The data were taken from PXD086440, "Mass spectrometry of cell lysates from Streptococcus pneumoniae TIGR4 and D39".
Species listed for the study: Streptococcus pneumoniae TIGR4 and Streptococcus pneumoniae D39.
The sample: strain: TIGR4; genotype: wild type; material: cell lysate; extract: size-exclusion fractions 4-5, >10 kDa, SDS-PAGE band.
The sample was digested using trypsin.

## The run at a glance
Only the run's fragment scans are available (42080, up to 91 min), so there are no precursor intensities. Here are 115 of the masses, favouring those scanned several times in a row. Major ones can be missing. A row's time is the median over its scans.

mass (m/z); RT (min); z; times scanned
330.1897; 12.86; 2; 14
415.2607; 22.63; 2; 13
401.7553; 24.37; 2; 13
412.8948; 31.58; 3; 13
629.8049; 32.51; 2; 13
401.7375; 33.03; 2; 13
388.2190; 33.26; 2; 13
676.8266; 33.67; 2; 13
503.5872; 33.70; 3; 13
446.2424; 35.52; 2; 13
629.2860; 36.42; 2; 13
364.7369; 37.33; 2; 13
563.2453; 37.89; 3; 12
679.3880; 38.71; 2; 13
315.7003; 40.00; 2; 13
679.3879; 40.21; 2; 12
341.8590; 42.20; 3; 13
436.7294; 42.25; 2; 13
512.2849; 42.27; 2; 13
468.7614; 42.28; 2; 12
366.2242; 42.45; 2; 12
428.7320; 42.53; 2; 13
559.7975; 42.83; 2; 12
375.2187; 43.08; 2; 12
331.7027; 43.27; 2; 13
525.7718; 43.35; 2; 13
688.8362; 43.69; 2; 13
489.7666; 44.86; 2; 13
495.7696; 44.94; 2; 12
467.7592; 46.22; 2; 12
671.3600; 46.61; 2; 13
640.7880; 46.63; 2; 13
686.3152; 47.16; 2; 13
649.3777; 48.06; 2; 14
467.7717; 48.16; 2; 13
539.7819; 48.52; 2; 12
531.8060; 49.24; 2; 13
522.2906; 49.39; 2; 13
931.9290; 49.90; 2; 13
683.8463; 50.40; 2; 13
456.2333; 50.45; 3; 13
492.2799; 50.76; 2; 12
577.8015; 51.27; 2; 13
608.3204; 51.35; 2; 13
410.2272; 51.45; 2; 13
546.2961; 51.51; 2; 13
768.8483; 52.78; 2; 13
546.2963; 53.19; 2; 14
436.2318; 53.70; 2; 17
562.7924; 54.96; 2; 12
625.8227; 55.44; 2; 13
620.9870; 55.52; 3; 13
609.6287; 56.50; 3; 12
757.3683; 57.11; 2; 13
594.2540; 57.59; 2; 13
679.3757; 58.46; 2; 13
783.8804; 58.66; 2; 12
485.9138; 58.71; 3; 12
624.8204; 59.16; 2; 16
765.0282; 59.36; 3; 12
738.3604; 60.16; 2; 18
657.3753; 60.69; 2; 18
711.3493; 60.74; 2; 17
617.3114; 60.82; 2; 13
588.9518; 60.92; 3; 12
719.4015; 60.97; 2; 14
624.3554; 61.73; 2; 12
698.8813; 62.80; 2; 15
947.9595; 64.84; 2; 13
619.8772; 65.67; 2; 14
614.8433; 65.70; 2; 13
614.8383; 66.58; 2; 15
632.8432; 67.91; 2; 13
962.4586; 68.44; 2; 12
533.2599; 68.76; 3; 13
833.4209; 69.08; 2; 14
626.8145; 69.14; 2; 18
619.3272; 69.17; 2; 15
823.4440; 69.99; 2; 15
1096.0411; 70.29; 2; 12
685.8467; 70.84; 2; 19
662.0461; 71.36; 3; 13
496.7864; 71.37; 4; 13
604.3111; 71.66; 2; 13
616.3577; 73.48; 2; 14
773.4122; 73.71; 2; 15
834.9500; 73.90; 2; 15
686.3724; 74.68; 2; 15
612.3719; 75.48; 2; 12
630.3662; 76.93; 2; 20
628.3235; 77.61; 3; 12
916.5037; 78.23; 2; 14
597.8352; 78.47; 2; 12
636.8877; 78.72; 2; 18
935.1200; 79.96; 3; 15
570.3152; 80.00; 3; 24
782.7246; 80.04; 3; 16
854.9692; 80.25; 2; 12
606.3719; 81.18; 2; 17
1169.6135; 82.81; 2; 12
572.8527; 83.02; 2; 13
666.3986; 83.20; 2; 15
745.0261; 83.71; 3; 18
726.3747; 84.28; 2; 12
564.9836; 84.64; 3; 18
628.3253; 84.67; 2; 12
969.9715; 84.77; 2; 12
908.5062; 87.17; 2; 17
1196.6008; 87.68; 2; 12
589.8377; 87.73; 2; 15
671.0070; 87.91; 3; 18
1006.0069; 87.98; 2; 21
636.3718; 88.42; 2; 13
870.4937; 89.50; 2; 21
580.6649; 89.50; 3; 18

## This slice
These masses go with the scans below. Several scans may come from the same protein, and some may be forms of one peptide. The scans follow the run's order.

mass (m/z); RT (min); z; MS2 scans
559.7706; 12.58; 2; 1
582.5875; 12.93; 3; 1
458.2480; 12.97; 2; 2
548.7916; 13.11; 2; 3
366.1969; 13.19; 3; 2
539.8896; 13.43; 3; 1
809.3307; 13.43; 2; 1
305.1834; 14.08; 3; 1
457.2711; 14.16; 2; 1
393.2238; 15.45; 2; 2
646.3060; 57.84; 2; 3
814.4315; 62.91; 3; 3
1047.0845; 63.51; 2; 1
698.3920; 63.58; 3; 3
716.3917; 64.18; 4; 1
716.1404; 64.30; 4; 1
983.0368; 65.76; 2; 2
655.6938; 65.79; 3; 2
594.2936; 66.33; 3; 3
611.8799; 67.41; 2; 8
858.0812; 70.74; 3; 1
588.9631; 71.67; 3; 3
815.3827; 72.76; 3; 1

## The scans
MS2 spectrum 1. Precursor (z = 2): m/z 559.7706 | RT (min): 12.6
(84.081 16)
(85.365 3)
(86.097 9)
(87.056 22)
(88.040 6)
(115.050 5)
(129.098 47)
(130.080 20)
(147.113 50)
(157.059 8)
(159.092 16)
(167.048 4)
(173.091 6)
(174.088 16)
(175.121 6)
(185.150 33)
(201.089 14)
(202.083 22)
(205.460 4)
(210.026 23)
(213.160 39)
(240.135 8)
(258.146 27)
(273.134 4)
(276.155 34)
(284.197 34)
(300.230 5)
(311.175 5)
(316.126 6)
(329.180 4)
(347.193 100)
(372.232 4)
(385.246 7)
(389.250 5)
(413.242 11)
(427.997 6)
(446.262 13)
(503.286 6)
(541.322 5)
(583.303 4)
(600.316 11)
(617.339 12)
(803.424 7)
Explained peaks: 147.113 y1, 389.250 y3, 503.286 y4, 617.339 y5, 803.424 y6, 202.083 b2, 316.126 b3, 600.316 y5-NH3, 87.056 a1, 174.088 a2, 84.081 Imm-K-NH3, 159.092 Imm-W
Likeliest peptide: NSNWNNNKK, probability 99%
From: Translation initiation factor IF-2 (infB, Q97S57)

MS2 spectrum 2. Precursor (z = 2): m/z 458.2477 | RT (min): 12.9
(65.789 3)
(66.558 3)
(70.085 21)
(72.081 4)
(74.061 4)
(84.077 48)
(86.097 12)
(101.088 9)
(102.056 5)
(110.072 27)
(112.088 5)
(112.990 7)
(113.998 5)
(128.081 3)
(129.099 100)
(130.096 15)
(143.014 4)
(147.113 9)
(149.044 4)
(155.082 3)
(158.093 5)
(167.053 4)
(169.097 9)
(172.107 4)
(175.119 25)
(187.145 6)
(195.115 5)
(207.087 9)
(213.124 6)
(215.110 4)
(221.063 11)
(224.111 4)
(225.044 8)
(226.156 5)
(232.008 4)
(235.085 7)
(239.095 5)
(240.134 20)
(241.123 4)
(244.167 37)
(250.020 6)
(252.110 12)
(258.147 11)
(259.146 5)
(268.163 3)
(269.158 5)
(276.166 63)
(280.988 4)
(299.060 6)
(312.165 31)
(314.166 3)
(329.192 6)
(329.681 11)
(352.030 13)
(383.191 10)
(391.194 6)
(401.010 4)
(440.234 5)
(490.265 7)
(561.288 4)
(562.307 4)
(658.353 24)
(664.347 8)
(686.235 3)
Explained peaks: 175.119 y1, 276.166 y2, 391.194 y3, 490.265 y4, 658.353 y6, 329.681 y6++, 258.147 b2, 158.093 y1-NH3, 240.134 b2-H2O, 241.123 b2-NH3, 383.191 internal PAVD, 72.081 Imm-V, 74.061 Imm-T, 102.056 Imm-E, 112.088 Imm-R-NH3
Likeliest peptide: KEPAVDTR, probability 99%
From: Translation initiation factor IF-2 (infB, Q97S57)

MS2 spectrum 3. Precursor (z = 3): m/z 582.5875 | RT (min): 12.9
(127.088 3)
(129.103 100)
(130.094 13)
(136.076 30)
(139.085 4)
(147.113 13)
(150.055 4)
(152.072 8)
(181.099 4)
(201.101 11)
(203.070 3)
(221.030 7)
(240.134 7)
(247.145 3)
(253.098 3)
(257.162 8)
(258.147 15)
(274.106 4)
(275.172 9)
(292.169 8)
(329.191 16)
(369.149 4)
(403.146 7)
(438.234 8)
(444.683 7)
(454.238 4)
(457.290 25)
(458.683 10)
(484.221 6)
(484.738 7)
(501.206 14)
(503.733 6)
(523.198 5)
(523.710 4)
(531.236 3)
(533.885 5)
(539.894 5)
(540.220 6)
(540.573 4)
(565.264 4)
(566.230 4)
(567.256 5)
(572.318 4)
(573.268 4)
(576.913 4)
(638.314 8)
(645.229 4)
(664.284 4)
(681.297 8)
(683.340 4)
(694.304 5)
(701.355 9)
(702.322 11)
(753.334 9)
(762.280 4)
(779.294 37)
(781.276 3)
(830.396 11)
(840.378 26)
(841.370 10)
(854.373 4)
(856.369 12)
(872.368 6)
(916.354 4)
Explained peaks: 147.113 y1, 457.290 y4, 572.318 y5, 701.355 y6, 830.396 y7, 501.206 b4, 779.294 b6, 916.354 b7, 458.683 b7++, 523.198 b8++, 645.229 b10++, 129.103 y1-H2O, 683.340 y6-H2O, 369.149 b3-NH3, 762.280 b6-NH3, 576.913 parent-NH3+++, 136.076 Imm-Y
Likeliest peptide: NRDDYDHEEDGPRK, probability 99%
From: Translation initiation factor IF-2 (infB, Q97S57)

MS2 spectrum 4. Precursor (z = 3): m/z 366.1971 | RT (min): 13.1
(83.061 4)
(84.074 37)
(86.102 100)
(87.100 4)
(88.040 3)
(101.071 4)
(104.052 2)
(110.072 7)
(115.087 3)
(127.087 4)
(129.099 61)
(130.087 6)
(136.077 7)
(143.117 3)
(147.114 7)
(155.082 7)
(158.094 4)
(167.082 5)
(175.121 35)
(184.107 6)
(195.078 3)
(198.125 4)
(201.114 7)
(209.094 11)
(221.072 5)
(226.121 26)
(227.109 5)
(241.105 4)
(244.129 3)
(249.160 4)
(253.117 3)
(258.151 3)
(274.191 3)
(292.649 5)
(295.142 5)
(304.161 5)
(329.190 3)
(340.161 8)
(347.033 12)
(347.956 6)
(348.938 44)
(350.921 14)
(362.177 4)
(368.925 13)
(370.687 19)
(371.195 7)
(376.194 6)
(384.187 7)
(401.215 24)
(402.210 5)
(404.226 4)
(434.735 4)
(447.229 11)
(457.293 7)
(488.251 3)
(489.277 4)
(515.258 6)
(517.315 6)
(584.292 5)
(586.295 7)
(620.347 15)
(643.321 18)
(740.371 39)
Explained peaks: 175.121 y1, 304.161 y2, 401.215 y3, 201.114 y3++, 515.258 y4, 586.295 y5, 643.321 y6, 740.371 y7, 370.687 y7++, 434.735 y8++, 158.094 y1-NH3, 384.187 y3-NH3, 362.177 y7-NH3++, 340.161 internal PGAN, 88.040 Imm-D
Likeliest peptide: IDKPGANPER, probability 99%
From: Translation initiation factor IF-2 (infB, Q97S57)

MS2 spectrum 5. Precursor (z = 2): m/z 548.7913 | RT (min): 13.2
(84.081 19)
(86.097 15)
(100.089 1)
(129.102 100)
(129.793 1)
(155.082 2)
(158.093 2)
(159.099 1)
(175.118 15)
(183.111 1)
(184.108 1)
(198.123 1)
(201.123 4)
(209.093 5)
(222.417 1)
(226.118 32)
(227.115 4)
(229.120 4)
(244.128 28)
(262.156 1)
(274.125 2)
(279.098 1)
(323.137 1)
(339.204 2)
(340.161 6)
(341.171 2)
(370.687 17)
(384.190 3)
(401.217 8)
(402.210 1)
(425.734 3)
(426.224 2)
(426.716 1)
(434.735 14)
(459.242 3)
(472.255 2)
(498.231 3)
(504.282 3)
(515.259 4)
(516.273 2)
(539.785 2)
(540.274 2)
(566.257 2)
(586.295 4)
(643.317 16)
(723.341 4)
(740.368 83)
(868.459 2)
Same neutral mass as scan 4, at another charge and at about the same time. The peaks in common include that scan's y1, y3, y4, y5, y6, y7, y7++ and y8++.
Explained peaks: 175.118 y1, 401.217 y3, 515.259 y4, 586.295 y5, 643.317 y6, 740.368 y7, 370.687 y7++, 868.459 y8, 434.735 y8++, 229.120 b2, 158.093 y1-NH3, 384.190 y3-NH3, 498.231 y4-NH3, 723.341 y7-NH3, 425.734 y8-H2O++, 426.224 y8-NH3++, 339.204 b3-H2O, 201.123 a2, 539.785 parent-H2O++, 540.274 parent-NH3++, 155.082 internal PG, 226.118 internal PGA, 244.128 internal DK, 340.161 internal PGAN, 566.257 internal PGANPE, 84.081 Imm-K-NH3, 86.097 Imm-L/I
Likeliest peptide: IDKPGANPER, probability 99%
From: Translation initiation factor IF-2 (infB, Q97S57)

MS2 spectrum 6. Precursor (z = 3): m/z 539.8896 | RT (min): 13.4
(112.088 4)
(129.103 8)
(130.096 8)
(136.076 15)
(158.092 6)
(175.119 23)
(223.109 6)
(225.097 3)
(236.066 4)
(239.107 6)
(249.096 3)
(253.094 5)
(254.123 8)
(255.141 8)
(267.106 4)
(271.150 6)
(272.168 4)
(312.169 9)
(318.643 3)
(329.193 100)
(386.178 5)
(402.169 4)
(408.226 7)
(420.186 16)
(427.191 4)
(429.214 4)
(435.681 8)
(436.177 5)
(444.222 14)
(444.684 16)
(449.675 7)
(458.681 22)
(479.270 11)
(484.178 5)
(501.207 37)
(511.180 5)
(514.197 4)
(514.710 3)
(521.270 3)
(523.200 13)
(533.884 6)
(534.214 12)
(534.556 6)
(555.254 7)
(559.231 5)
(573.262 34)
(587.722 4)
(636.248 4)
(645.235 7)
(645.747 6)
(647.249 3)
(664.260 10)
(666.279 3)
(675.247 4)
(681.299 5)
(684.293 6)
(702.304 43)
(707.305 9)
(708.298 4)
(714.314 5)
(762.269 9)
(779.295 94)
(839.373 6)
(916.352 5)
Relative to scan 3, this peptide measures about 128.09 Da lighter. Recurring here: scan 3's b4, b6, b7, b7++, b8++ and b10++. Moved by the same mass: scan 3's y4 to 329.193 (y3 here), y5 to 444.222 (y4 here), y6 to 573.262 (y5 here), y7 to 702.304 (y6 here).
Explained peaks: 175.119 y1, 272.168 y2, 329.193 y3, 444.222 y4, 573.262 y5, 702.304 y6, 839.373 y7, 420.186 y7++, 559.231 y9++, 271.150 b2, 386.178 b3, 501.207 b4, 664.260 b5, 779.295 b6, 916.352 b7, 458.681 b7++, 523.200 b8++, 587.722 b9++, 645.235 b10++, 158.092 y1-NH3, 312.169 y3-NH3, 427.191 y4-NH3, 555.254 y5-H2O, 684.293 y6-H2O, 254.123 b2-NH3, 484.178 b4-NH3, 647.249 b5-NH3, 762.269 b6-NH3, 449.675 b7-H2O++, 514.197 b8-H2O++, 533.884 parent-H2O+++, 534.214 parent-NH3+++, 225.097 internal DH-CO, 249.096 internal HE-H2O, 253.094 internal DH, 267.106 internal HE, 511.180 internal DHEE, 112.088 Imm-R-NH3, 136.076 Imm-Y
Likeliest peptide: NRDDYDHEEDGPR, probability 99%
From: Translation initiation factor IF-2 (infB, Q97S57)

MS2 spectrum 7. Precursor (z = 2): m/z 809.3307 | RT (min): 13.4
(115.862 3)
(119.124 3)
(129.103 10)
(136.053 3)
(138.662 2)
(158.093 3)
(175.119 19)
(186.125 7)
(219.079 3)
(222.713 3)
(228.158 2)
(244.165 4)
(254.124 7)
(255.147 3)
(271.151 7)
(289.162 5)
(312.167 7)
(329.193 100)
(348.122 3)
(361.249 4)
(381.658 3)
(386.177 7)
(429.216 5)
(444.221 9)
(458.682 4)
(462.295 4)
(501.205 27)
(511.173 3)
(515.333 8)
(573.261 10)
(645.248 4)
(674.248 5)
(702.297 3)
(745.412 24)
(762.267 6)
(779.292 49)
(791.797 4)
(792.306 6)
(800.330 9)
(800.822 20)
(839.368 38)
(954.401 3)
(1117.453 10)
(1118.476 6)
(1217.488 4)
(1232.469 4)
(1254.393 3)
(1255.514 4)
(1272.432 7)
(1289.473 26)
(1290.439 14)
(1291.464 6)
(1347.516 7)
Same neutral mass as scan 6, in a different charge state and at about the same time. The peaks in common include that scan's b7++, b10++, y1, y3, y4, y5, y6 and y7.
Explained peaks: 175.119 y1, 329.193 y3, 444.221 y4, 573.261 y5, 702.297 y6, 839.368 y7, 954.401 y8, 1117.453 y9, 1232.469 y10, 1347.516 y11, 674.248 y11++, 271.151 b2, 386.177 b3, 501.205 b4, 779.292 b6, 458.682 b7++, 1289.473 b10, 645.248 b10++, 158.093 y1-NH3, 255.147 y2-NH3, 312.167 y3-NH3, 254.124 b2-NH3, 762.267 b6-NH3, 1272.432 b10-NH3, 800.330 parent-H2O++, 800.822 parent-NH3++
Likeliest peptide: NRDDYDHEEDGPR, probability 99%
From: Translation initiation factor IF-2 (infB, Q97S57)

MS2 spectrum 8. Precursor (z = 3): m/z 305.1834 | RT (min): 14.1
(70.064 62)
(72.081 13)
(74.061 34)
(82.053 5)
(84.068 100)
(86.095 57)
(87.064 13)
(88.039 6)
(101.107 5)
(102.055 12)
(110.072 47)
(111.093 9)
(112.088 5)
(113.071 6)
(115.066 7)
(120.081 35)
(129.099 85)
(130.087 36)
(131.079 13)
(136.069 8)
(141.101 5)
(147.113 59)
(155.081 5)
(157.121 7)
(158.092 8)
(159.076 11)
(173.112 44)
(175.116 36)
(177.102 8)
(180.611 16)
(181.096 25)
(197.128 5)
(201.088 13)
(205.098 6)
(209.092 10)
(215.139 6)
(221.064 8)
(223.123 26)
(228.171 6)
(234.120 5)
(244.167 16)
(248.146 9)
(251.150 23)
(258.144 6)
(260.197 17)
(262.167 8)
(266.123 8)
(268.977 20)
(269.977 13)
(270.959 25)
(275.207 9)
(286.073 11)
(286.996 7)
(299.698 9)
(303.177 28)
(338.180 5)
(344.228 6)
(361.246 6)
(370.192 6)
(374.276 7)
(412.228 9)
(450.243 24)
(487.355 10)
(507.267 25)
Explained peaks: 147.113 y1, 74.061 y1++, 275.207 y2, 374.276 y3, 487.355 y4, 344.228 y6++, 262.167 y7+++, 130.087 y1-NH3, 299.698 y5-H2O++, 209.092 b2-H2O, 102.055 a1, 70.064 Imm-P, 72.081 Imm-V, 86.095 Imm-L/I, 101.107 Imm-K
Likeliest peptide: EPAEIVKK, probability 95%
From: Translation initiation factor IF-2 (infB, Q97S57)

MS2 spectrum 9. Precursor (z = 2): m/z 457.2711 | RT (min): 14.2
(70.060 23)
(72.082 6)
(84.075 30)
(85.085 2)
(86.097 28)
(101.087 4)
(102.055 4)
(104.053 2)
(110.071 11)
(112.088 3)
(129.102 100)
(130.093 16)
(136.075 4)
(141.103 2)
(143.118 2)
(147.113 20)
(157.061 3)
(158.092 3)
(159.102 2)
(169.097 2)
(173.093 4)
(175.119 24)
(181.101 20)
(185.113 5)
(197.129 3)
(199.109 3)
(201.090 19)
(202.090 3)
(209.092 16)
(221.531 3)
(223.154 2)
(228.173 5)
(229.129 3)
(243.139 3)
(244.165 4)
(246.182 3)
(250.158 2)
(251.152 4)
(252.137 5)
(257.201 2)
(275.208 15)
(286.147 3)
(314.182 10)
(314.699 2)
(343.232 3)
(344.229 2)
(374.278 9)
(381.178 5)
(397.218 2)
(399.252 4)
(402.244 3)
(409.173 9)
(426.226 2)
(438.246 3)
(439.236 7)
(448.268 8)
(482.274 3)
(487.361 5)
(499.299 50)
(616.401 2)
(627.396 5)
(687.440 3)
Same neutral mass as scan 8, in a different charge state and at about the same time. Shared peaks include that scan's y1, y2, y3, y4 and y6++.
Explained peaks: 147.113 y1, 275.208 y2, 374.278 y3, 487.361 y4, 616.401 y5, 687.440 y6, 344.229 y6++, 129.102 y1-H2O, 209.092 b2-H2O, 409.173 b4-H2O, 102.055 a1, 199.109 a2, 448.268 parent-H2O++, 72.082 Imm-V, 86.097 Imm-L/I
Likeliest peptide: EPAEIVKK, probability 99%
From: Translation initiation factor IF-2 (infB, Q97S57)

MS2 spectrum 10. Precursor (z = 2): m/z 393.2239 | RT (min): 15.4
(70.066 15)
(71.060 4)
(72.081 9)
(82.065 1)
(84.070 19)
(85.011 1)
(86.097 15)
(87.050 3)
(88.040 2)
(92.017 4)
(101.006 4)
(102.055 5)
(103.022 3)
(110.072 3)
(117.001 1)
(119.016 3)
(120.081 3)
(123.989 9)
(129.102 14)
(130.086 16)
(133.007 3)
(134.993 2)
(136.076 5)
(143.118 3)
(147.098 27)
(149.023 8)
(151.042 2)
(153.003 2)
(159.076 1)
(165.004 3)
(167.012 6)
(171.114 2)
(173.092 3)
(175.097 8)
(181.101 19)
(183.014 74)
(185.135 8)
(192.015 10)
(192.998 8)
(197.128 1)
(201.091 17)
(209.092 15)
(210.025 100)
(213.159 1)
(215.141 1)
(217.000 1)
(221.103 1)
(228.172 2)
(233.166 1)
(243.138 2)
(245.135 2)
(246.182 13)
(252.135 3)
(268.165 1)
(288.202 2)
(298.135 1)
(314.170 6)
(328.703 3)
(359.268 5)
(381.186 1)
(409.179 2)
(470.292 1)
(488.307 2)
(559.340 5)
Against scan 9, this peptide measures about 128.09 Da lighter. Moved by the same mass: that scan's y3 to 246.182 (y2 here), y4 to 359.268 (y3 here), y5 to 488.307 (y4 here), y6 to 559.340 (y5 here).
Explained peaks: 246.182 y2, 359.268 y3, 488.307 y4, 559.340 y5, 328.703 y6++, 298.135 b3, 129.102 y1-H2O, 130.086 y1-NH3, 228.172 y2-H2O, 470.292 y4-H2O, 209.092 b2-H2O, 409.179 b4-H2O, 102.055 a1, 314.170 internal AEI, 70.066 Imm-P, 72.081 Imm-V, 86.097 Imm-L/I
Likeliest peptide: EPAEIVK, probability 99%
From: Translation initiation factor IF-2 (infB, Q97S57)

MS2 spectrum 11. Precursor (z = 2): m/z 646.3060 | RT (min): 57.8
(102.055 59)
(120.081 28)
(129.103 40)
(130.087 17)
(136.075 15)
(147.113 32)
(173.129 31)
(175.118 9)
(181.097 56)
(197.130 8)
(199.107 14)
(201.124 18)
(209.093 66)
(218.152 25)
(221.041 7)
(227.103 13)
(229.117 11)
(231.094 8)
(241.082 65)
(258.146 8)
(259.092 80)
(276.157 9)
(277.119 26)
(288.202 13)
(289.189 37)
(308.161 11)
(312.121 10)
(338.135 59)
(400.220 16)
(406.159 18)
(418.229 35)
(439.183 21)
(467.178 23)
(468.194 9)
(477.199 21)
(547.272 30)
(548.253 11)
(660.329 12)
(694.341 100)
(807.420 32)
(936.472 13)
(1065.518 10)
Explained peaks: 147.113 y1, 218.152 y2, 289.189 y3, 418.229 y4, 547.272 y5, 694.341 y6, 807.420 y7, 936.472 y8, 1065.518 y9, 227.103 b2, 129.103 y1-H2O, 130.087 y1-NH3, 201.124 y2-NH3, 400.220 y4-H2O, 209.093 b2-H2O, 338.135 b3-H2O, 467.178 b4-H2O, 102.055 a1, 199.107 a2, 241.082 internal EE-H2O, 259.092 internal EE, 277.119 internal FE, 406.159 internal FEE, 477.199 internal FEEA, 120.081 Imm-F
Likeliest peptide: EPEEIFEEAAK, probability 99%
From: Translation initiation factor IF-2 (infB, Q97S57)

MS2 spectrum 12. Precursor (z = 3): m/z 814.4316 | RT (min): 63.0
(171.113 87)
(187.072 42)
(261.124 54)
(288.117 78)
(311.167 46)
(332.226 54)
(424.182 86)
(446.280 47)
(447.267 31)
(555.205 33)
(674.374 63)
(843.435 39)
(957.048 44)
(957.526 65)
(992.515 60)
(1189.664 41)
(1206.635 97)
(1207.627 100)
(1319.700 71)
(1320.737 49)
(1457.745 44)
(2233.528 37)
Explained peaks: 332.226 y3, 446.280 y4, 674.374 y6, 1206.635 y11, 1319.700 y12, 843.435 y15++, 992.515 y19++, 171.113 b2, 311.167 b4-H2O, 288.117 internal TGE
Likeliest peptide: VATGEAGGITQHIGAYQIVENGKK, probability 90%
From: Translation initiation factor IF-2 (infB, Q97S57)

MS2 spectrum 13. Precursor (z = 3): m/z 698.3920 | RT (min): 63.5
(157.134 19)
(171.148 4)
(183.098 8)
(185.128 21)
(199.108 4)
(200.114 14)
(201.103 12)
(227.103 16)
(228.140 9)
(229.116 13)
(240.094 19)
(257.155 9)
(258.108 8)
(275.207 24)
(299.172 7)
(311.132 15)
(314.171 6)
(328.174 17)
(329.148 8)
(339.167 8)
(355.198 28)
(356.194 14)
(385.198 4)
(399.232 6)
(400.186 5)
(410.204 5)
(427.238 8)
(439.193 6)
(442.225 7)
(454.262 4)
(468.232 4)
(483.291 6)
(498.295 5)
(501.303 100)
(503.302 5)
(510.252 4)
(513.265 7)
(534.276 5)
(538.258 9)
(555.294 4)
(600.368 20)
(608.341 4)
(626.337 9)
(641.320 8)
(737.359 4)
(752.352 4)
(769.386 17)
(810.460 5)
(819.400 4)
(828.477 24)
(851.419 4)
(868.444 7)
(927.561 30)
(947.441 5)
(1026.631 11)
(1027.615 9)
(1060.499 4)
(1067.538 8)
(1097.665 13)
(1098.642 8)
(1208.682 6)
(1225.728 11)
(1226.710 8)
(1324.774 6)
Explained peaks: 275.207 y2, 501.303 y4, 600.368 y5, 828.477 y7, 927.561 y8, 1026.631 y9, 1097.665 y10, 1225.728 y11, 1324.774 y12, 185.128 b2, 314.171 b3, 442.225 b4, 513.265 b5, 641.320 b6, 769.386 b7, 868.444 b8, 1067.538 b10, 483.291 y4-H2O, 810.460 y7-H2O, 1208.682 y11-NH3, 752.352 b7-NH3, 851.419 b8-NH3, 157.134 a2, 199.108 internal PE-CO, 227.103 internal PE, 229.116 internal VE, 258.108 internal EQ, 299.172 internal VQA, 311.132 internal AEQ-H2O, 329.148 internal AEQ, 355.198 internal PEK, 356.194 internal QQV, 454.262 internal VPEK
Likeliest peptide: LAEQAQQVQAVVEVVPEKK, probability 99%
From: Translation initiation factor IF-2 (infB, Q97S57)

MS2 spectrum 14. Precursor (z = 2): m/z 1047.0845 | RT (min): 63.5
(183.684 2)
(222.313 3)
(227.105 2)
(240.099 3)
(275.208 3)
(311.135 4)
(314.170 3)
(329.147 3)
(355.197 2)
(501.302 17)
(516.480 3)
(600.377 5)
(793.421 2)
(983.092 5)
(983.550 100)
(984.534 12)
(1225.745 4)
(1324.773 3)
The same neutral mass as scan 13, in a different charge state and at about the same time. Shared peaks include scan 13's b3, y2, y4, y5 and y12.
Explained peaks: 275.208 y2, 501.302 y4, 600.377 y5, 1324.773 y12, 314.170 b3
Likeliest peptide: LAEQAQQVQAVVEVVPEKK, probability 90%
From: Translation initiation factor IF-2 (infB, Q97S57)

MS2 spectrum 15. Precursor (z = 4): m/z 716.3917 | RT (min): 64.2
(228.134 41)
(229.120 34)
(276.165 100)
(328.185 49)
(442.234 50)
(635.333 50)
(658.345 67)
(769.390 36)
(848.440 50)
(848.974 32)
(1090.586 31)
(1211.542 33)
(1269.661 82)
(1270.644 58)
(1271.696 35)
Explained peaks: 276.165 y2, 658.345 y6, 1269.661 y11, 635.333 y11++, 442.234 b4, 769.390 b7, 228.134 internal QV, 328.185 internal VVE
Likeliest peptide: LAEQAQQVQAVVEVVPEKKEPAVDTR selected as M+1, probability 60% / none of these, probability 40%
From: Translation initiation factor IF-2 (infB, Q97S57), if the peptide is right

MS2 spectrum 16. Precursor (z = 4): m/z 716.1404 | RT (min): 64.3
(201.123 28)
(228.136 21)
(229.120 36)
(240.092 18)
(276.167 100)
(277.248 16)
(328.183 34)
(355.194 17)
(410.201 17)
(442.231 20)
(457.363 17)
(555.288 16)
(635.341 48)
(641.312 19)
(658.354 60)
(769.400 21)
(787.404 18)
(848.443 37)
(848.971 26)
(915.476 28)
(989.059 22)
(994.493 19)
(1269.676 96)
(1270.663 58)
Explained peaks: 276.167 y2, 658.354 y6, 787.404 y7, 915.476 y8, 1269.676 y11, 635.341 y11++, 442.231 b4, 201.123 internal VE-CO, 228.136 internal QV, 229.120 internal VE
Likeliest peptide: LAEQAQQVQAVVEVVPEKKEPAVDTR, probability 60% / none of these, probability 40%
From: Translation initiation factor IF-2 (infB, Q97S57), if the peptide is right

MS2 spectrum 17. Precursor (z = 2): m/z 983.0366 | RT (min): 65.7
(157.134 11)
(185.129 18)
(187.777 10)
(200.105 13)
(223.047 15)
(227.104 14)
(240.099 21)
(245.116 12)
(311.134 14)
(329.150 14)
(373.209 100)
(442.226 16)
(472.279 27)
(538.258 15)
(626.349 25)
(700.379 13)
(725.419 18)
Compared with scan 13, this peptide measures about 128.10 Da lighter. The peaks in common include scan 13's b2 and b4. Shifted by that mass: scan 13's y4 to 373.209 (y3 here), y5 to 472.279 (y4 here).
Explained peaks: 373.209 y3, 472.279 y4, 185.129 b2, 442.226 b4, 157.134 a2, 200.105 internal QA, 227.104 internal PE
Likeliest peptide: LAEQAQQVQAVVEVVPEK, probability 90%
From: Translation initiation factor IF-2 (infB, Q97S57)

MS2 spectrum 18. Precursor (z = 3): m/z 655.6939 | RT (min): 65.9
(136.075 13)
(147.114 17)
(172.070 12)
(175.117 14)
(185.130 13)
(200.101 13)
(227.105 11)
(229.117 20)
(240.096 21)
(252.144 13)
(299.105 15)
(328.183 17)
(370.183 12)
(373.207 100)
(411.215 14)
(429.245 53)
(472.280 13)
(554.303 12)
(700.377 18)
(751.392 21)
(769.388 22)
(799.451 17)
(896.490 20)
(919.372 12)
The same neutral mass as scan 17, in a different charge state and at about the same time. The peaks in common include that scan's b2, y3 and y4.
Explained peaks: 147.114 y1, 373.207 y3, 472.280 y4, 799.451 y7, 185.130 b2, 769.388 b7, 227.105 internal PE
Likeliest peptide: LAEQAQQVQAVVEVVPEK, probability 90%
From: Translation initiation factor IF-2 (infB, Q97S57)

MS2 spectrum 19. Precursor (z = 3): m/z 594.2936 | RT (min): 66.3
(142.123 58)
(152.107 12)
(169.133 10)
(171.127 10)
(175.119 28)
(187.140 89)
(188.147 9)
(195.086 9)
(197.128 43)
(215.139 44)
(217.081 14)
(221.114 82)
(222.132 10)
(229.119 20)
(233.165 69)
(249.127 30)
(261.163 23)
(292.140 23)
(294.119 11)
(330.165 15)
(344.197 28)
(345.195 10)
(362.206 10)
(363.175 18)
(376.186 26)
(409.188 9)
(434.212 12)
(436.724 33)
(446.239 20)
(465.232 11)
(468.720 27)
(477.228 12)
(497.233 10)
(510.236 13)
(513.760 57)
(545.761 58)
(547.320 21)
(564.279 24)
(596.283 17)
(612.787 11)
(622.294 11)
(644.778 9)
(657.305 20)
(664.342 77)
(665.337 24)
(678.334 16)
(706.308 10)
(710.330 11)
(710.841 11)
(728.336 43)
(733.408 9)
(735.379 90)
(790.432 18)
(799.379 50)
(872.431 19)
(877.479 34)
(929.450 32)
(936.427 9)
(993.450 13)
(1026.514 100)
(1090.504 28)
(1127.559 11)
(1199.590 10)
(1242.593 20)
Explained peaks: 175.119 y1, 409.188 y3, 510.236 y4, 657.305 y5, 728.336 y6, 799.379 y7, 936.427 y8, 468.720 y8++, 993.450 y9, 497.233 y9++, 1090.504 y10, 545.761 y10++, 596.283 y11++, 710.330 y13++, 215.139 b2, 362.206 b3, 446.239 y4-CH4SO, 664.342 y6-CH4SO, 735.379 y7-CH4SO, 436.724 y8-CH4SO++, 465.232 y9-CH4SO++, 1026.514 y10-CH4SO, 513.760 y10-CH4SO++, 1127.559 y11-CH4SO, 1242.593 y12-CH4SO, 644.778 y12-H2O++, 678.334 y13-CH4SO++, 197.128 b2-H2O, 344.197 b3-H2O, 187.140 a2, 292.140 internal PGH, 330.165 internal LDT, 363.175 internal PGHA, 376.186 internal FLD, 434.212 internal PGHAA
Likeliest peptide: ITFLDTPGHAAFTSM[Oxidation]R, probability 99%
From: Translation initiation factor IF-2 (infB, Q97S57)

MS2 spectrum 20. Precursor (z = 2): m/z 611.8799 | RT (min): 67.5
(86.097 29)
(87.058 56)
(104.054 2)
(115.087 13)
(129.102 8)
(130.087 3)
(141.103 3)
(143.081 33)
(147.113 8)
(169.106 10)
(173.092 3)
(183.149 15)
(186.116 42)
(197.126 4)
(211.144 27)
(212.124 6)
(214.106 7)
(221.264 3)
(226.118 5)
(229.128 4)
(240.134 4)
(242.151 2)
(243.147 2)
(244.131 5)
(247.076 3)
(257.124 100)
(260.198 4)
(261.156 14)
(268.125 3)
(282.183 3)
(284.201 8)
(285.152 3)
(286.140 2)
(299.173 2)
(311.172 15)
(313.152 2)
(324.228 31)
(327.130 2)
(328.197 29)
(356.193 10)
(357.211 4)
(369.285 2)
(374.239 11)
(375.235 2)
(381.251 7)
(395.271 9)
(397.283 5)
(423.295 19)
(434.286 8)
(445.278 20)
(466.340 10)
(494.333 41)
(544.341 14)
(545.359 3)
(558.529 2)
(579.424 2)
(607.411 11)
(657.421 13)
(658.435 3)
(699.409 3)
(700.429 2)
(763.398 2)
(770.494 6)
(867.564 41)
Explained peaks: 147.113 y1, 261.156 y2, 374.239 y3, 445.278 y4, 544.341 y5, 867.564 y8, 434.286 y8++, 143.081 b2, 257.124 b3, 356.193 b4, 129.102 y1-H2O, 130.087 y1-NH3, 243.147 y2-H2O, 244.131 y2-NH3, 357.211 y3-NH3, 115.087 a2, 229.128 a3, 328.197 a4, 183.149 internal PI-CO, 197.126 internal VP, 211.144 internal PI, 299.173 internal AIN, 311.172 internal NVP, 324.228 internal PII, 397.283 internal IIVA, 423.295 internal VPII, 494.333 internal PIIVA, 86.097 Imm-L/I
Likeliest peptide: AANVPIIVAINK, probability 99%
From: Translation initiation factor IF-2 (infB, Q97S57)

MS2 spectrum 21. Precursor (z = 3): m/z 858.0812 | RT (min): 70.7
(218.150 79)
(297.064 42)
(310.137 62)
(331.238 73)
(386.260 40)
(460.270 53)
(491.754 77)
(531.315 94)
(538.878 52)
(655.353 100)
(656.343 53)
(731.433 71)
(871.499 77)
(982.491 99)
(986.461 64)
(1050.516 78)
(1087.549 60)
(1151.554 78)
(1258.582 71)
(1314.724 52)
Explained peaks: 218.150 y2, 331.238 y3, 460.270 y4, 531.315 y5, 731.433 y7, 1050.516 y10, 1151.554 y11, 655.353 b5, 982.491 b8, 491.754 b8++
Likeliest peptide: KFHELPTEFEYTDGM[Oxidation]TVAEIAK, probability 90%
From: Translation initiation factor IF-2 (infB, Q97S57)

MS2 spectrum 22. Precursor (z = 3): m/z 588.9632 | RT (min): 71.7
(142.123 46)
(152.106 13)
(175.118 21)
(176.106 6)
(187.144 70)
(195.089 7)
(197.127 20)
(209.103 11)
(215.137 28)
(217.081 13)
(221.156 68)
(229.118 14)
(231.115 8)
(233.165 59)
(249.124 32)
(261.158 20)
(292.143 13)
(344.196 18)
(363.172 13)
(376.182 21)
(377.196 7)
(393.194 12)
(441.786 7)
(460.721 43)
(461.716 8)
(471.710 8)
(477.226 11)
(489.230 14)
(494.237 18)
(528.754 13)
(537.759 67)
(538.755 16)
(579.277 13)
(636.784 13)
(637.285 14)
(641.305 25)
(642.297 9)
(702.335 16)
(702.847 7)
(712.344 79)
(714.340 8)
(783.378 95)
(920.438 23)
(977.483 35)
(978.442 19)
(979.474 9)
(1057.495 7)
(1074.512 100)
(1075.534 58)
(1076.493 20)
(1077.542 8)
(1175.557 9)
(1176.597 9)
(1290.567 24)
Against scan 19, the neutral mass is about 15.99 Da lighter. Shared peaks include scan 19's b2 and y1. Shifted by that mass: scan 19's y3 to 393.194, y4 to 494.237, y5 to 641.305, y6 to 712.344, y7 to 783.378.
Explained peaks: 175.118 y1, 393.194 y3, 494.237 y4, 641.305 y5, 712.344 y6, 783.378 y7, 920.438 y8, 460.721 y8++, 489.230 y9++, 1074.512 y10, 537.759 y10++, 1175.557 y11, 1290.567 y12, 702.335 y13++, 215.137 b2, 1057.495 y10-NH3, 528.754 y10-H2O++, 579.277 y11-H2O++, 636.784 y12-H2O++, 637.285 y12-NH3++, 197.127 b2-H2O, 344.196 b3-H2O, 187.144 a2, 209.103 internal HA, 217.081 internal DT, 229.118 internal LD, 233.165 internal FL-CO, 249.124 internal TF, 261.158 internal FL, 376.182 internal FLD
Likeliest peptide: ITFLDTPGHAAFTSMR, probability 99%
From: Translation initiation factor IF-2 (infB, Q97S57)

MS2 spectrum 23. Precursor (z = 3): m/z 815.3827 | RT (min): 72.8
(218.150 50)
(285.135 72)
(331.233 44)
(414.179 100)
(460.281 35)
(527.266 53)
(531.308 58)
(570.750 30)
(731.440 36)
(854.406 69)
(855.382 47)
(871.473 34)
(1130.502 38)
Relative to scan 21, the neutral mass is about 128.10 Da lighter. Recurring here: that scan's y2, y3, y4, y5 and y7. Shifted by that mass: scan 21's b5 to 527.266 (b4 here), b8 to 854.406 (b7 here).
Explained peaks: 218.150 y2, 331.233 y3, 460.281 y4, 531.308 y5, 731.440 y7, 285.135 b2, 414.179 b3, 527.266 b4, 854.406 b7, 1130.502 b9
Likeliest peptide: FHELPTEFEYTDGM[Oxidation]TVAEIAK, probability 99%
From: Translation initiation factor IF-2 (infB, Q97S57)

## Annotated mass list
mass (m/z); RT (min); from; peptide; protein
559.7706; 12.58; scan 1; NSNWNNNKK; infB
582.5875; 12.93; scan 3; NRDDYDHEEDGPRK; infB
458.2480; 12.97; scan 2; KEPAVDTR; infB
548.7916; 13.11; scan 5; IDKPGANPER; infB
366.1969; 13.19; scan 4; IDKPGANPER; infB
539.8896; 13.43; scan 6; NRDDYDHEEDGPR; infB
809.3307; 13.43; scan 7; NRDDYDHEEDGPR; infB
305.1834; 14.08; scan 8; EPAEIVKK; infB
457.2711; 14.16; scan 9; EPAEIVKK; infB
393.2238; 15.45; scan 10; EPAEIVK; infB
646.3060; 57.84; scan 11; EPEEIFEEAAK; infB
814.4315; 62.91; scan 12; VATGEAGGITQHIGAYQIVENGKK; infB
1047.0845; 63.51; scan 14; LAEQAQQVQAVVEVVPEKK; infB
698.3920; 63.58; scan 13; LAEQAQQVQAVVEVVPEKK; infB
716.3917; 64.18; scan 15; LAEQAQQVQAVVEVVPEKKEPAVDTR selected as M+1 (uncertain); infB, if the peptide is right
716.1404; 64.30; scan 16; LAEQAQQVQAVVEVVPEKKEPAVDTR (uncertain); infB, if the peptide is right
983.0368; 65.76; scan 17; LAEQAQQVQAVVEVVPEK; infB
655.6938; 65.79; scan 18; LAEQAQQVQAVVEVVPEK; infB
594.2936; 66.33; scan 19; ITFLDTPGHAAFTSM[Oxidation]R; infB
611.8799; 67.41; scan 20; AANVPIIVAINK; infB
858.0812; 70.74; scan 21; KFHELPTEFEYTDGM[Oxidation]TVAEIAK; infB
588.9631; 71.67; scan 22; ITFLDTPGHAAFTSMR; infB
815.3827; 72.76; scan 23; FHELPTEFEYTDGM[Oxidation]TVAEIAK; infB

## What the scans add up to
- Scans 1, 2, 3, 4, 5, 6, 7, 8, 9, 10, 11, 12, 13, 14, 17, 18, 19, 20, 21, 22 and 23: 15 peptides of Translation initiation factor IF-2 (infB, Q97S57). These scans cover residues 265-301, 311-324, 340-348, 369-390, 395-402, 487-526 and 559-580 of its 958 residues. Scans 15 and 16 may belong here too.